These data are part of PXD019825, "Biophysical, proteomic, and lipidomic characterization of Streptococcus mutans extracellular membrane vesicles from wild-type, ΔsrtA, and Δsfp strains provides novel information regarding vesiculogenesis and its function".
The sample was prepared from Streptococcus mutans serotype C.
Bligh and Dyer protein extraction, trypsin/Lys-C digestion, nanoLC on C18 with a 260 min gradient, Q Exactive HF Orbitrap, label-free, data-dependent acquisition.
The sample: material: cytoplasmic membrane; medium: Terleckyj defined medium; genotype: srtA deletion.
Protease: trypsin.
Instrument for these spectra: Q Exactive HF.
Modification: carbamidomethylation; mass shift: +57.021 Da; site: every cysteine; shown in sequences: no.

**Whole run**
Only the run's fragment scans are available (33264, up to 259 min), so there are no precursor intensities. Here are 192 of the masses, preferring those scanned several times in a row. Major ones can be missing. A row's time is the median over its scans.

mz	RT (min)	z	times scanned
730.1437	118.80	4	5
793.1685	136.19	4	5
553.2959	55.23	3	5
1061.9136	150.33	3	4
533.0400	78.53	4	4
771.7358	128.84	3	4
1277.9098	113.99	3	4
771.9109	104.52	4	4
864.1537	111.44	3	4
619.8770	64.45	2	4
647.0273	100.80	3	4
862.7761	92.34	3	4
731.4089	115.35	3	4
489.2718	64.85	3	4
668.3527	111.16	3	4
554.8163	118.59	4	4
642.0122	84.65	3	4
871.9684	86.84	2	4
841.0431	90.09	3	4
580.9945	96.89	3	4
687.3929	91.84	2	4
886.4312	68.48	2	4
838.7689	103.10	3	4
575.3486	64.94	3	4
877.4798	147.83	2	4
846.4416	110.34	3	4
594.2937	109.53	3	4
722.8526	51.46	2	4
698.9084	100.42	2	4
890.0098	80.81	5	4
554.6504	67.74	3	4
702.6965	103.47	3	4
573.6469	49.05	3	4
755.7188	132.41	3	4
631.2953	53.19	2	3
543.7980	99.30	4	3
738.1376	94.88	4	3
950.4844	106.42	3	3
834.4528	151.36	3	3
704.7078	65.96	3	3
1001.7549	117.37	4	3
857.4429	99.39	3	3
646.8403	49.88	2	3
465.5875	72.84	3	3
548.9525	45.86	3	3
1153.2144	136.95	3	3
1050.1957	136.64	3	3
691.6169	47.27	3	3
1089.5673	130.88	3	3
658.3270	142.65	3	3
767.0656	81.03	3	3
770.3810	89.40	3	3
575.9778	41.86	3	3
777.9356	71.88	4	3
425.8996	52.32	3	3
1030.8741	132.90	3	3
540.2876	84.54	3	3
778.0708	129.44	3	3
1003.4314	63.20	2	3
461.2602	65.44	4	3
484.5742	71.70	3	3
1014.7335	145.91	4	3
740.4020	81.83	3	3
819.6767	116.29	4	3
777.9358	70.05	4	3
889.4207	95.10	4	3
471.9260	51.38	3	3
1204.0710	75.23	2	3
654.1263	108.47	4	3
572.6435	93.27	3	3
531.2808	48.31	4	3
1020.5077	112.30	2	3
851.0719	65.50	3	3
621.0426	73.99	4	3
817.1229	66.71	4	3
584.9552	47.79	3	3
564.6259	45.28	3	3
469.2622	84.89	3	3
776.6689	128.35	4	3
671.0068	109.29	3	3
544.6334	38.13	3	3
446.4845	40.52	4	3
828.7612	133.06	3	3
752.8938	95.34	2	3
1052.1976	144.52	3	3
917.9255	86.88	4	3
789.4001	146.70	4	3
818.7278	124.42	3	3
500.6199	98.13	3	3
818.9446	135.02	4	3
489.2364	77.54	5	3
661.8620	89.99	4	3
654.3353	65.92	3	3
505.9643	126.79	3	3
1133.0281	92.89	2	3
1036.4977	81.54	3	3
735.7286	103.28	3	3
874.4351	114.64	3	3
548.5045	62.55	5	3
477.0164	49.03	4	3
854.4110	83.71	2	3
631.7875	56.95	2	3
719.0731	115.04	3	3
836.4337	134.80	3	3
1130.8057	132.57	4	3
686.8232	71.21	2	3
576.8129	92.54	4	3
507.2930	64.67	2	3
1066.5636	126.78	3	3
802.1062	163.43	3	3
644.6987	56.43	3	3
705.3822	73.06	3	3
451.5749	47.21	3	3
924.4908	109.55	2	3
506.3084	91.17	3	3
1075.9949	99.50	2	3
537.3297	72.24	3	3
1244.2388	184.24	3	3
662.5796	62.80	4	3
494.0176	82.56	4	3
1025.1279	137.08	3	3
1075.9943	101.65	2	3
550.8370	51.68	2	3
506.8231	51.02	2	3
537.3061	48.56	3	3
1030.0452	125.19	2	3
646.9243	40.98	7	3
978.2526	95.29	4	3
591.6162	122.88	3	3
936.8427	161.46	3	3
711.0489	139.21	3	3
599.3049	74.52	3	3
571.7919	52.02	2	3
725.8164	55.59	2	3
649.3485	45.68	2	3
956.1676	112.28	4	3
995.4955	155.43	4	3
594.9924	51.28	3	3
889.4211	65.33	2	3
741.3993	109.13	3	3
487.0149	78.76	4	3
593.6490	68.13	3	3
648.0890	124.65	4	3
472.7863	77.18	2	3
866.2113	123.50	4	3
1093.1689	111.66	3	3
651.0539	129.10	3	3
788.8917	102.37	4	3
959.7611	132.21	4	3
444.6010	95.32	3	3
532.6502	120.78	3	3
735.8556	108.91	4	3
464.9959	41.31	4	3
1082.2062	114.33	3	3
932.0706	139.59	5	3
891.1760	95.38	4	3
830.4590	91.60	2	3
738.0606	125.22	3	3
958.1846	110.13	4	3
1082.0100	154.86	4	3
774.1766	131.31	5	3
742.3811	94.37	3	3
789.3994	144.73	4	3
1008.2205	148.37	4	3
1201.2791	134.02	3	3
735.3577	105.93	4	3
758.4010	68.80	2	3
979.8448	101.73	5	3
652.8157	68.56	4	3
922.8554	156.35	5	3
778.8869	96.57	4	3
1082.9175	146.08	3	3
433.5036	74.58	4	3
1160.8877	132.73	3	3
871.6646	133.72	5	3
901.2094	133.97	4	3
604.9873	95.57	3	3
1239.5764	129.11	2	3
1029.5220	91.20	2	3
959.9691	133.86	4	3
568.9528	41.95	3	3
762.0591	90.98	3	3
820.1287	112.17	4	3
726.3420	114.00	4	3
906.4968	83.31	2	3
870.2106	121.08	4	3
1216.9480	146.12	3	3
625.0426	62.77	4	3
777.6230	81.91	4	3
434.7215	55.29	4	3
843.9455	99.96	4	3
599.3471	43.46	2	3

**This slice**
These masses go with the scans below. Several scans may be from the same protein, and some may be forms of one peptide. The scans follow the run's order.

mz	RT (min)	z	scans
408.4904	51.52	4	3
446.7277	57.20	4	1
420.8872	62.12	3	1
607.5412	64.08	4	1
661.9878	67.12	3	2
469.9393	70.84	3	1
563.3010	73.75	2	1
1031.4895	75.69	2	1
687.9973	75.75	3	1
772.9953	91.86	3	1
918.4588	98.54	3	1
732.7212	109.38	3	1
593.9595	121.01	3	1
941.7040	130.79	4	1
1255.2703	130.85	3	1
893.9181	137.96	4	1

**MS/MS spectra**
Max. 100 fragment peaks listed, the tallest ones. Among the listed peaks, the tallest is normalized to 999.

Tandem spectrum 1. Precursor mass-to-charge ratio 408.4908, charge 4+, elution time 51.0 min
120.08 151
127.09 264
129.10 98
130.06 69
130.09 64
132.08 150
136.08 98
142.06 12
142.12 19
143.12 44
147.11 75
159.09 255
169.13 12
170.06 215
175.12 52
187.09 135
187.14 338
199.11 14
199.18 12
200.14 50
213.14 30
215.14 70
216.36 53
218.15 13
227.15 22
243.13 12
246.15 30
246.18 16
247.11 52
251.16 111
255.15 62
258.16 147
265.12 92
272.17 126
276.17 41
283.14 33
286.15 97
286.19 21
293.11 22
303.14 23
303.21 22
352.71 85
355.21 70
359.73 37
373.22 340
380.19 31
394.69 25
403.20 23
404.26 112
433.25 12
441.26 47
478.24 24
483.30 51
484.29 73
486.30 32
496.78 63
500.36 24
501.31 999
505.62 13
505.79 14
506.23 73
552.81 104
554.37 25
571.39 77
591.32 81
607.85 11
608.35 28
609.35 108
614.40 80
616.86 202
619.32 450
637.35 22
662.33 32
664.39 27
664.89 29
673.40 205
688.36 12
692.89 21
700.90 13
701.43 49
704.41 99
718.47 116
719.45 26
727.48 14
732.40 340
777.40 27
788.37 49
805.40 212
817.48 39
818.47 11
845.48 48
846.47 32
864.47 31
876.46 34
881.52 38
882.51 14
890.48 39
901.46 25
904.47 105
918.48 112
Sequences that fit: unidentified

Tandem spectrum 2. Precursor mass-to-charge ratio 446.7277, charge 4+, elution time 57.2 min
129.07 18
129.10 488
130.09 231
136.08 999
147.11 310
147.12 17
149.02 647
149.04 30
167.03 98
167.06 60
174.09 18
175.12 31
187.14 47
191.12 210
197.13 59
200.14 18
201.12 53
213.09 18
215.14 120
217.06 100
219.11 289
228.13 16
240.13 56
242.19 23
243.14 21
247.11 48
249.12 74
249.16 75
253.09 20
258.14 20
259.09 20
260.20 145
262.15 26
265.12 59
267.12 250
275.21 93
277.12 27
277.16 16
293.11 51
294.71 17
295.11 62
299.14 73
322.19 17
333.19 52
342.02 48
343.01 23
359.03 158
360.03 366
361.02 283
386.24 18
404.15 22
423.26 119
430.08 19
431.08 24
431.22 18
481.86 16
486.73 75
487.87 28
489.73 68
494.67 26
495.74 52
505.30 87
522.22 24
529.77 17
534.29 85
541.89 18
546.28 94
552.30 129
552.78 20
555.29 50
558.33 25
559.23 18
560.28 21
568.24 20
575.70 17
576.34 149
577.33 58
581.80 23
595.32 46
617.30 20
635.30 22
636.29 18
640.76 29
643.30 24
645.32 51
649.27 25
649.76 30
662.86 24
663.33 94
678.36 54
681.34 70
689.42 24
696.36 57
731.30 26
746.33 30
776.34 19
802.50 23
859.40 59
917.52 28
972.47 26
Sequences that fit:
1. YMTKHDLTLEEYLK (0.99)
From: D-alanyl-D-alanine carboxypeptidase family protein (IGS65_008015, A0A0A8K896)
Peaks accounted for: 129.10 (y1-H2O) | 130.09 (y1-NH3) | 136.08 (immonium Y) | 147.11 (y1) | 242.19 (y2-H2O) | 260.20 (y2) | 267.12 (a2) | 295.11 (b2) | 423.26 (y3) | 486.73 (b8-H2O^2+) | 495.74 (b8^2+) | 534.29 (y4-H2O) | 552.30 (y4) | 643.30 (b5-H2O) | 663.33 (y5-H2O) | 681.34 (y5) | 776.34 (b6)

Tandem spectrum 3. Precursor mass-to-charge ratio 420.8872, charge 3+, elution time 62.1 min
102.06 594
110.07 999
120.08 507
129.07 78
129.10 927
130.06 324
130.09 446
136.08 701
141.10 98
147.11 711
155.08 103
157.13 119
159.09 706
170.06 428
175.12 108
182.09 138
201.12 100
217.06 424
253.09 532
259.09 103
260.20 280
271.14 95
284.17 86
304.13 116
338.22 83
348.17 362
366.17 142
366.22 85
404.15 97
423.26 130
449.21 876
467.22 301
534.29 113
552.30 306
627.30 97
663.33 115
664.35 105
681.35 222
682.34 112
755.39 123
Relative to scan 2, this peptide measures about 523.24 Da lighter. Shared peaks include scan 2's y1, y2, y3, y4 and y5. Shifted by that mass: that scan's b6 to 253.09 (b2 here).
Sequences that fit:
1. HDLTLEEYLK (0.99)
From: D-alanyl-D-alanine carboxypeptidase family protein (IGS65_008015, A0A0A8K896)
Peaks accounted for: 102.06 (immonium E) | 110.07 (immonium H) | 129.10 (y1-H2O) | 130.09 (y1-NH3) | 136.08 (immonium Y) | 147.11 (y1) | 253.09 (b2) | 259.09 (internal-EE) | 260.20 (y2) | 348.17 (b3-H2O) | 366.17 (b3) | 423.26 (y3) | 449.21 (b4-H2O) | 467.22 (b4) | 534.29 (y4-H2O) | 552.30 (y4) | 663.33 (y5-H2O) | 681.35 (y5)

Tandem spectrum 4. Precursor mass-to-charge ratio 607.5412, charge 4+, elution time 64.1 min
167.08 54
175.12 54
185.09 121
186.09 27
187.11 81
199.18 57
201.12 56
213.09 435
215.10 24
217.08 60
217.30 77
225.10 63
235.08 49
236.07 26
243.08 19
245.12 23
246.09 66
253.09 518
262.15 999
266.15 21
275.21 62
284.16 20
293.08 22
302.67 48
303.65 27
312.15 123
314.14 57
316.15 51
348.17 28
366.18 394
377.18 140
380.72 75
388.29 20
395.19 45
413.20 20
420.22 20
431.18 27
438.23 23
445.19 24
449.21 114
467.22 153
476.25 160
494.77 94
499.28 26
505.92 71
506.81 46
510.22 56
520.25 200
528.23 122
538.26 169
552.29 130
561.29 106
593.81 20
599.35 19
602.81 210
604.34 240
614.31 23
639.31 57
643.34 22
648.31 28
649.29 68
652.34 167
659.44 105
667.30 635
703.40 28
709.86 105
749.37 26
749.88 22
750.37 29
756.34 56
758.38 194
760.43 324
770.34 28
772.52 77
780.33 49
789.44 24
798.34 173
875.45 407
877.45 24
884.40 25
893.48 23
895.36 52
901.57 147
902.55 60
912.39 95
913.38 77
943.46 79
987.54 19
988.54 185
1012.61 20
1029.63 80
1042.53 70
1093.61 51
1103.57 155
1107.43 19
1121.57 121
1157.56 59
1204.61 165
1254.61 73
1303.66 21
Sequences that fit:
1. DHITAEMNPDVTDIDGVKVDSR (0.99)
From: D-alanyl-D-alanine carboxypeptidase family protein (IGS65_008015, A0A0A8K896)
Peaks accounted for: 175.12 (y1) | 185.09 (internal-PD-CO) | 187.11 (internal-DV-CO) | 201.12 (internal-VT) | 213.09 (internal-PD) | 215.10 (internal-DV) | 217.08 (internal-TD) | 225.10 (a2) | 235.08 (b2-H2O) | 245.12 (y2-NH3) | 246.09 (internal-MN) | 253.09 (b2) | 262.15 (y2) | 302.67 (y5^2+) | 312.15 (internal-PDV) | 316.15 (internal-DVT) | 348.17 (b3-H2O) | 366.18 (b3) | 377.18 (y3) | 380.72 (y7^2+) | 413.20 (internal-PDVT) | 431.18 (internal-DVTD) | 438.23 (y8^2+) | 445.19 (internal-TDID) | 449.21 (b4-H2O) | 467.22 (b4) | 476.25 (y4) | 494.77 (y9^2+) | 505.92 (y14^3+) | 520.25 (b5-H2O) | 528.23 (internal-PDVTD) | 538.26 (b5) | 552.29 (y10^2+) | 593.81 (y11-H2O^2+) | 602.81 (y11^2+) | 604.34 (y5) | 639.31 (a6) | 643.34 (y12-H2O^2+) | 649.29 (b6-H2O) | 652.34 (y12^2+) | 667.30 (b6) | 703.40 (y6) | 709.86 (y13^2+) | 749.88 (y14-NH3^2+) | 758.38 (y14^2+) | 760.43 (y7) | 780.33 (b7-H2O) | 798.34 (b7) | 875.45 (y8) | 884.40 (a8) | 895.36 (b8-NH3) | 912.39 (b8) | 988.54 (y9) | 1103.57 (y10) | 1107.43 (b10-NH3) | 1204.61 (y11)

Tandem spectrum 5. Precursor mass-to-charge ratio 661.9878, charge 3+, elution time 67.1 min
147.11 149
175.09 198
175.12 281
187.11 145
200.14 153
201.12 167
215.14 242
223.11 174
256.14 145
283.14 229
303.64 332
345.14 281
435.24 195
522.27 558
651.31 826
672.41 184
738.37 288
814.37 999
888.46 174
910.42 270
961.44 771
Sequences that fit:
1. KYYPETQIFYESPYR (0.99)
From: Ribosomal RNA small subunit methyltransferase I (rsmI, A0AAX1K2L7)
Peaks accounted for: 175.12 (y1) | 435.24 (y3) | 522.27 (y4) | 651.31 (y5) | 814.37 (y6) | 910.42 (b7) | 961.44 (y7)

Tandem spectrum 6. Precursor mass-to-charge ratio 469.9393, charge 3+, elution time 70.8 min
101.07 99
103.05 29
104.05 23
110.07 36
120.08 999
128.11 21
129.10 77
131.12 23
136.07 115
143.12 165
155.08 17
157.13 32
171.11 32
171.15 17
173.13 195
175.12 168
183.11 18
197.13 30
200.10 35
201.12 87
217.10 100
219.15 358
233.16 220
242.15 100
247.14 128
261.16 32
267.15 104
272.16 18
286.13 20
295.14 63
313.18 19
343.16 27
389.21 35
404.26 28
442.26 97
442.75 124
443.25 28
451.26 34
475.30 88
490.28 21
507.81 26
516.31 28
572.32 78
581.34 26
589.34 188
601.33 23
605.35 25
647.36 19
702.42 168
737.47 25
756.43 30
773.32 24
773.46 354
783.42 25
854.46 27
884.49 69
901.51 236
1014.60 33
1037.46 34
Sequences that fit:
1. VFFLQALNATKR (0.90)
From: Beta sliding clamp (dnaN, A0AAX1K1D9)
Peaks accounted for: 101.07 (immonium Q) | 120.08 (immonium F) | 175.12 (y1) | 200.10 (internal-QA) | 219.15 (a2) | 233.16 (internal-FL-CO) | 242.15 (internal-LQ) | 247.14 (b2) | 261.16 (internal-FL) | 267.15 (internal-FF-CO) | 295.14 (internal-FF) | 313.18 (internal-LQA) | 389.21 (internal-FLQ) | 404.26 (y3) | 442.26 (y8-H2O^2+) | 442.75 (y8-NH3^2+) | 451.26 (y8^2+) | 475.30 (y4) | 507.81 (y9^2+) | 581.34 (y10^2+) | 589.34 (y5) | 702.42 (y6) | 756.43 (y7-NH3) | 773.46 (y7) | 884.49 (y8-NH3) | 901.51 (y8) | 1014.60 (y9)

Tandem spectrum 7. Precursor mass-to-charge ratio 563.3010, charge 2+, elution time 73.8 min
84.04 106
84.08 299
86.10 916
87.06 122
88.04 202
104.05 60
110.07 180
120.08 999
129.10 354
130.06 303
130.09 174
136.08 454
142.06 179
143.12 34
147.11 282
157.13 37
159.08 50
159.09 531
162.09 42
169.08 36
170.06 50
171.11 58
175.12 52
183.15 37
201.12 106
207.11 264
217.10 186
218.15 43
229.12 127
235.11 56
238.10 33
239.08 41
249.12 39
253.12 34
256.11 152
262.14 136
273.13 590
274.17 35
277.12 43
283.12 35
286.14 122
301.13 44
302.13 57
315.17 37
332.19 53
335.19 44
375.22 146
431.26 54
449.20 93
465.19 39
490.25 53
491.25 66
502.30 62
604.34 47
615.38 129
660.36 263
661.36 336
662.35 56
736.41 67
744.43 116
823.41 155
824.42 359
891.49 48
Sequences that fit:
1. FSFELAVNAK (0.99)
From: Polyketide cyclase (IGS65_005685, A0AAX1K058)
Peaks accounted for: 84.04 (immonium E-H2O) | 84.08 (immonium K-NH3) | 86.10 (immonium L/I) | 87.06 (immonium N) | 120.08 (immonium F) | 129.10 (y1-H2O) | 130.09 (y1-NH3) | 147.11 (y1) | 201.12 (y2-NH3) | 207.11 (a2) | 218.15 (y2) | 235.11 (b2) | 315.17 (y3-NH3) | 332.19 (y3) | 431.26 (y4) | 502.30 (y5) | 615.38 (y6) | 744.43 (y7) | 891.49 (y8)

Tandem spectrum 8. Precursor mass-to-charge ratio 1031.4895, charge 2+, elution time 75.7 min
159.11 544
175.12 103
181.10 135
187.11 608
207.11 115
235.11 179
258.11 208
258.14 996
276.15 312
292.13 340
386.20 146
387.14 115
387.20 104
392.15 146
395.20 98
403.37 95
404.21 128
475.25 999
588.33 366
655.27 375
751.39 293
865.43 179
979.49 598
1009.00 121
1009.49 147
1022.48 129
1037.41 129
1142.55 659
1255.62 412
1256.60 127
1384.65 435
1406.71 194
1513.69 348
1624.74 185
Sequences that fit:
1. SVAYQEELYNNYIAQEK (0.99)
From: D-alanyl-D-alanine carboxypeptidase family protein (IGS65_008015, A0A0A8K896)
Peaks accounted for: 159.11 (a2) | 187.11 (b2) | 207.11 (internal-AY-CO) | 235.11 (internal-AY) | 258.14 (b3) | 276.15 (y2) | 292.13 (internal-YQ) | 386.20 (y3-H2O) | 387.20 (y3-NH3) | 392.15 (internal-YNN) | 404.21 (y3) | 475.25 (y4) | 588.33 (y5) | 751.39 (y6) | 865.43 (y7) | 979.49 (y8) | 1022.48 (parent-H2O^2+) | 1142.55 (y9) | 1255.62 (y10) | 1384.65 (y11) | 1513.69 (y12) | 1624.74 (y13-NH3)

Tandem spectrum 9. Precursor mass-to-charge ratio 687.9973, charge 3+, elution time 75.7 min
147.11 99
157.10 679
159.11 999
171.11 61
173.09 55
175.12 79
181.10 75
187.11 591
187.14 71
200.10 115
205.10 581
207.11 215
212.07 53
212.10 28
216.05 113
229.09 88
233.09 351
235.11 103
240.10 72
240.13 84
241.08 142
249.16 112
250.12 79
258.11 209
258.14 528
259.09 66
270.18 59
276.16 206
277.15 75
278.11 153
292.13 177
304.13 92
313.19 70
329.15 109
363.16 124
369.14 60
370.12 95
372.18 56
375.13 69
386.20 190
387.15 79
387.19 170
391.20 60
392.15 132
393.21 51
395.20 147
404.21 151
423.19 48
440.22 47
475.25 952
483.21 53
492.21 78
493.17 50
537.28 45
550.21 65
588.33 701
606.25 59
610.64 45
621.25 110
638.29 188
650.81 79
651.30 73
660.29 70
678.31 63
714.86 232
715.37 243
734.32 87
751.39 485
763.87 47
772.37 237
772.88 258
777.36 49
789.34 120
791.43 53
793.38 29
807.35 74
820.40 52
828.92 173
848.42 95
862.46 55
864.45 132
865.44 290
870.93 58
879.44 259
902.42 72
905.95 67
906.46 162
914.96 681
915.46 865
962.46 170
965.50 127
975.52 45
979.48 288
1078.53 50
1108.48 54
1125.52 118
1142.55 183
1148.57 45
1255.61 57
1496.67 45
The same neutral mass as scan 8, at another charge and at about the same time. Recurring here: that scan's b3, y2, y3, y4, y5, y7, y8 and y9.
Sequences that fit:
1. SVAYQEELYNNYIAQEK (0.99)
From: D-alanyl-D-alanine carboxypeptidase family protein (IGS65_008015, A0A0A8K896)
Peaks accounted for: 147.11 (y1) | 159.11 (a2) | 171.11 (internal-VA) | 187.11 (b2) | 200.10 (internal-AQ) | 207.11 (internal-AY-CO) | 229.09 (internal-NN) | 235.11 (internal-AY) | 240.10 (internal-QE-H2O) | 240.13 (b3-H2O) | 241.08 (internal-EE-H2O) | 249.16 (internal-LY-CO) | 250.12 (internal-YN-CO) | 258.11 (internal-QE) | 258.14 (b3) | 259.09 (internal-EE) | 276.16 (y2) | 277.15 (internal-LY) | 278.11 (internal-YN) | 292.13 (internal-YQ) | 313.19 (internal-IAQ) | 329.15 (internal-AQE) | 363.16 (internal-AYQ) | 372.18 (internal-EEL) | 386.20 (y3-H2O) | 387.19 (y3-NH3) | 391.20 (internal-LYN) | 392.15 (internal-YNN) | 404.21 (y3) | 475.25 (y4) | 492.21 (internal-AYQE) | 550.21 (internal-YQEE) | 588.33 (y5) | 660.29 (b6-H2O) | 678.31 (b6) | 789.34 (b7-H2O) | 807.35 (b7) | 848.42 (y7-NH3) | 865.44 (y7) | 902.42 (b8-H2O) | 962.46 (y8-NH3) | 979.48 (y8) | 1125.52 (y9-NH3) | 1142.55 (y9) | 1496.67 (y12-NH3)

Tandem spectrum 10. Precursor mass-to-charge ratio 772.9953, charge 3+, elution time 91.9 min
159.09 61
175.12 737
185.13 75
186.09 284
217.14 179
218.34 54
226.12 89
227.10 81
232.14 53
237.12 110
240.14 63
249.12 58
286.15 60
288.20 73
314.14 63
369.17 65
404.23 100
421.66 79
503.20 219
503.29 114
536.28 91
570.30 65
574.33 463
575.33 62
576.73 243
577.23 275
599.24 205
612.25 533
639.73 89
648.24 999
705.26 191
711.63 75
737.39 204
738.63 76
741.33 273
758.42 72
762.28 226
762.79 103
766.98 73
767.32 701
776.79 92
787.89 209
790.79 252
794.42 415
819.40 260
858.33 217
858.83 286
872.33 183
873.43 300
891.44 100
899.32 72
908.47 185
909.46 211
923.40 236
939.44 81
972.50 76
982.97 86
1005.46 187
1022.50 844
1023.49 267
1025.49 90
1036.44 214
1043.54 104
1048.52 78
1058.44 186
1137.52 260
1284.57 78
Sequences that fit: no confident match

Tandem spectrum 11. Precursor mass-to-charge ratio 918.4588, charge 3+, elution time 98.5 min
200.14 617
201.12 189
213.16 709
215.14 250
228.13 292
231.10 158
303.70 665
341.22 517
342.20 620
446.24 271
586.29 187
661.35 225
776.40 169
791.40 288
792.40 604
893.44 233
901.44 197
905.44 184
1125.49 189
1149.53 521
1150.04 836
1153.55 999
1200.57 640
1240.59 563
Sequences that fit:
1. NLLSATSEVQATVAQSPYTMGQEVTK (0.90)
From: Sugar ABC transporter substrate-binding protein (IGS65_008810, A0AAX1K1Y3)
Peaks accounted for: 200.14 (a2) | 201.12 (internal-LS) | 228.13 (b2) | 341.22 (b3) | 661.35 (y6) | 792.40 (y7) | 893.44 (y8) | 1153.55 (y10) | 1240.59 (y11)

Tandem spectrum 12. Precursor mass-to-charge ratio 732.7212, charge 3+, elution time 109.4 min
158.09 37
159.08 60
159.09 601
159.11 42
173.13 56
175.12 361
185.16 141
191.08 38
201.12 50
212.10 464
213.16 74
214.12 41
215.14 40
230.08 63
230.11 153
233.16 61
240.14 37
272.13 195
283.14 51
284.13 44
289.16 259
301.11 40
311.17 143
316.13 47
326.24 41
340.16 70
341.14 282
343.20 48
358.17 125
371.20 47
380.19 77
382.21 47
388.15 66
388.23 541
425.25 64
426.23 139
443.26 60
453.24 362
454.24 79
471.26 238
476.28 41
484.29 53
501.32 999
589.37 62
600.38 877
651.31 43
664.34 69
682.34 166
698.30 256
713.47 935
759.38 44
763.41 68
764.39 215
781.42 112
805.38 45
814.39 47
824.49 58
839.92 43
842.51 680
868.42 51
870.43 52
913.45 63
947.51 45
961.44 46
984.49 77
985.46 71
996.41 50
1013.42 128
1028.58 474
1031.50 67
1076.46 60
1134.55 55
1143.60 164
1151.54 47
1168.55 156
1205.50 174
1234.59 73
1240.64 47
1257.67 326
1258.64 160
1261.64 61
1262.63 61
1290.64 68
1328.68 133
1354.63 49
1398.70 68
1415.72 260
Sequences that fit:
1. QTAGLPNVSANDWELVLVNR (0.99)
From: D-alanyl-D-alanine carboxypeptidase family protein (IGS65_008015, A0A0A8K896)
Peaks accounted for: 158.09 (y1-NH3) | 159.08 (internal-SA) | 159.09 (immonium W) | 175.12 (y1) | 185.16 (internal-LV-CO) | 212.10 (b2-H2O) | 213.16 (internal-LV) | 214.12 (internal-NV) | 230.08 (internal-ND) | 230.11 (b2) | 272.13 (y2-NH3) | 283.14 (b3-H2O) | 284.13 (b3-NH3) | 289.16 (y2) | 301.11 (internal-AND) | 311.17 (internal-PNV) | 326.24 (internal-LVL) | 340.16 (b4-H2O) | 341.14 (b4-NH3) | 343.20 (internal-TAGL) | 358.17 (b4) | 371.20 (y3-NH3) | 382.21 (internal-GLPN) | 388.15 (internal-SAND) | 388.23 (y3) | 443.26 (a5) | 453.24 (b5-H2O) | 471.26 (b5) | 484.29 (y4-NH3) | 501.32 (y4) | 600.38 (y5) | 664.34 (b7-H2O) | 682.34 (b7) | 713.47 (y6) | 763.41 (b8-H2O) | 764.39 (b8-NH3) | 781.42 (b8) | 824.49 (y7-H2O) | 842.51 (y7) | 1028.58 (y8) | 1143.60 (y9) | 1151.54 (b12-NH3) | 1168.55 (b12) | 1240.64 (y10-NH3) | 1257.67 (y10) | 1328.68 (y11) | 1354.63 (b13) | 1398.70 (y12-NH3) | 1415.72 (y12)

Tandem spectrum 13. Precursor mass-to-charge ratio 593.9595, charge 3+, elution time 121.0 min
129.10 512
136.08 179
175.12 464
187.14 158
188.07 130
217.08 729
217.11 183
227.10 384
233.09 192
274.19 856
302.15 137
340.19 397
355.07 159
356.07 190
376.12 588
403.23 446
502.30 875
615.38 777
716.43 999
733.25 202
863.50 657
Sequences that fit:
1. MEDMPELAFTLVEVR (0.99)
From: a variant or close relative of Polyketide cyclase (IGS65_005685, A0AAX1K058)
Peaks accounted for: 175.12 (y1) | 233.09 (a2) | 274.19 (y2) | 340.19 (internal-PEL) | 376.12 (b3) | 403.23 (y3) | 502.30 (y4) | 615.38 (y5) | 716.43 (y6) | 733.25 (b6) | 863.50 (y7)

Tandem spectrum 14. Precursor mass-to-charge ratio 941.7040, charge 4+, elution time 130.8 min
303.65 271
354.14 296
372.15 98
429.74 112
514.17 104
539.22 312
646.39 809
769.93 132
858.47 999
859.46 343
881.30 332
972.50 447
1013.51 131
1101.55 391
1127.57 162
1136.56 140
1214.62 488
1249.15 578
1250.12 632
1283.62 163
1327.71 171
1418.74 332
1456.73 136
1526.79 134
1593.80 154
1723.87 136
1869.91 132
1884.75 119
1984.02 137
Sequences that fit:
1. ENQCFSDLTATPFGNVLFEHEILENPDGTISLR (0.90)
From: Polyketide cyclase (IGS65_005685, A0AAX1K058)
Peaks accounted for: 354.14 (b3-H2O) | 372.15 (b3) | 429.74 (y8^2+) | 514.17 (b4-H2O) | 646.39 (y6) | 858.47 (y8) | 881.30 (b7) | 972.50 (y9) | 1101.55 (y10) | 1214.62 (y11) | 1249.15 (y22^2+) | 1327.71 (y12) | 1593.80 (y14) | 1869.91 (y16)

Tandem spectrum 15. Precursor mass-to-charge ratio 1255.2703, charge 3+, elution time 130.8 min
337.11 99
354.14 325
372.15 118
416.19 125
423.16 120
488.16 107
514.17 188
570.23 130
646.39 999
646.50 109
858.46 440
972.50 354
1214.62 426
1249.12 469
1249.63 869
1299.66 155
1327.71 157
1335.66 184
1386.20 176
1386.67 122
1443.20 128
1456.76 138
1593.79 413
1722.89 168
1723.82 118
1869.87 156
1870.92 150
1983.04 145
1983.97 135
The same neutral mass as scan 14, at another charge and at about the same time. The peaks in common include that scan's b3, y6, y8, y9, y11, y12 and y22^2+.
Sequences that fit:
1. ENQCFSDLTATPFGNVLFEHEILENPDGTISLR (0.90)
From: Polyketide cyclase (IGS65_005685, A0AAX1K058)
Peaks accounted for: 354.14 (b3-H2O) | 372.15 (b3) | 416.19 (internal-PFGN) | 514.17 (b4-H2O) | 646.39 (y6) | 858.46 (y8) | 972.50 (y9) | 1214.62 (y11) | 1249.12 (y22^2+) | 1249.63 (y22^2+ M+1) | 1299.66 (y23^2+) | 1327.71 (y12) | 1456.76 (y13) | 1722.89 (y15) | 1983.04 (y17)

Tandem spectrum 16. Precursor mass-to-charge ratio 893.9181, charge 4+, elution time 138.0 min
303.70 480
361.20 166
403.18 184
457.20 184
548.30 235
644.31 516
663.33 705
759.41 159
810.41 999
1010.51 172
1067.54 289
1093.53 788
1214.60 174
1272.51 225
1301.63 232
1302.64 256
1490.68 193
Sequences that fit: not identified
Several fragments fit a peptide of similar m/z: AAANESYGYTEDPIVSSDIVGMSFGSLFDATQTK [z=4] - 457.20 (b5) | 548.30 (y5) | 663.33 (y6) | 1067.54 (y10) | 1214.60 (y11) | 1272.51 (b12)

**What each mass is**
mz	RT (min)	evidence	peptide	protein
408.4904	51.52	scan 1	unknown	-
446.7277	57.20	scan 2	YMTKHDLTLEEYLK	D-alanyl-D-alanine carboxypeptidase family protein (A0A0A8K896)
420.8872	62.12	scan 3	HDLTLEEYLK	D-alanyl-D-alanine carboxypeptidase family protein (A0A0A8K896)
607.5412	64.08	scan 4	DHITAEMNPDVTDIDGVKVDSR	D-alanyl-D-alanine carboxypeptidase family protein (A0A0A8K896)
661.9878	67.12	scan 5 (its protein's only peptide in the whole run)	KYYPETQIFYESPYR	rsmI (rests on one peptide)
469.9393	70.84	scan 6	VFFLQALNATKR	dnaN
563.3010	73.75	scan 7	FSFELAVNAK	Polyketide cyclase (A0AAX1K058)
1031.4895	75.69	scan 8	SVAYQEELYNNYIAQEK	D-alanyl-D-alanine carboxypeptidase family protein (A0A0A8K896)
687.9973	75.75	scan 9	SVAYQEELYNNYIAQEK	D-alanyl-D-alanine carboxypeptidase family protein (A0A0A8K896)
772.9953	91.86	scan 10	unknown	-
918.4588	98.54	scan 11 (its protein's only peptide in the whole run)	NLLSATSEVQATVAQSPYTMGQEVTK	Sugar ABC transporter substrate-binding protein (A0AAX1K1Y3) (rests on one peptide)
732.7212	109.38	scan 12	QTAGLPNVSANDWELVLVNR	D-alanyl-D-alanine carboxypeptidase family protein (A0A0A8K896)
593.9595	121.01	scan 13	MEDMPELAFTLVEVR	a variant or close relative of Polyketide cyclase (A0AAX1K058)
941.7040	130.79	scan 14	ENQCFSDLTATPFGNVLFEHEILENPDGTISLR	Polyketide cyclase (A0AAX1K058)
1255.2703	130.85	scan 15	ENQCFSDLTATPFGNVLFEHEILENPDGTISLR	Polyketide cyclase (A0AAX1K058)
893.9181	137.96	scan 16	unknown	-

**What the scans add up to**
- Scans 2, 3, 4, 8, 9 and 12: 5 peptides of D-alanyl-D-alanine carboxypeptidase family protein (IGS65_008015, A0A0A8K896). These scans cover residues 55-96, 123-139 and 231-244 of its 249 residues.
- Scans 7, 13, 14 and 15: 3 peptides of Polyketide cyclase (IGS65_005685, A0AAX1K058) or of its close relatives.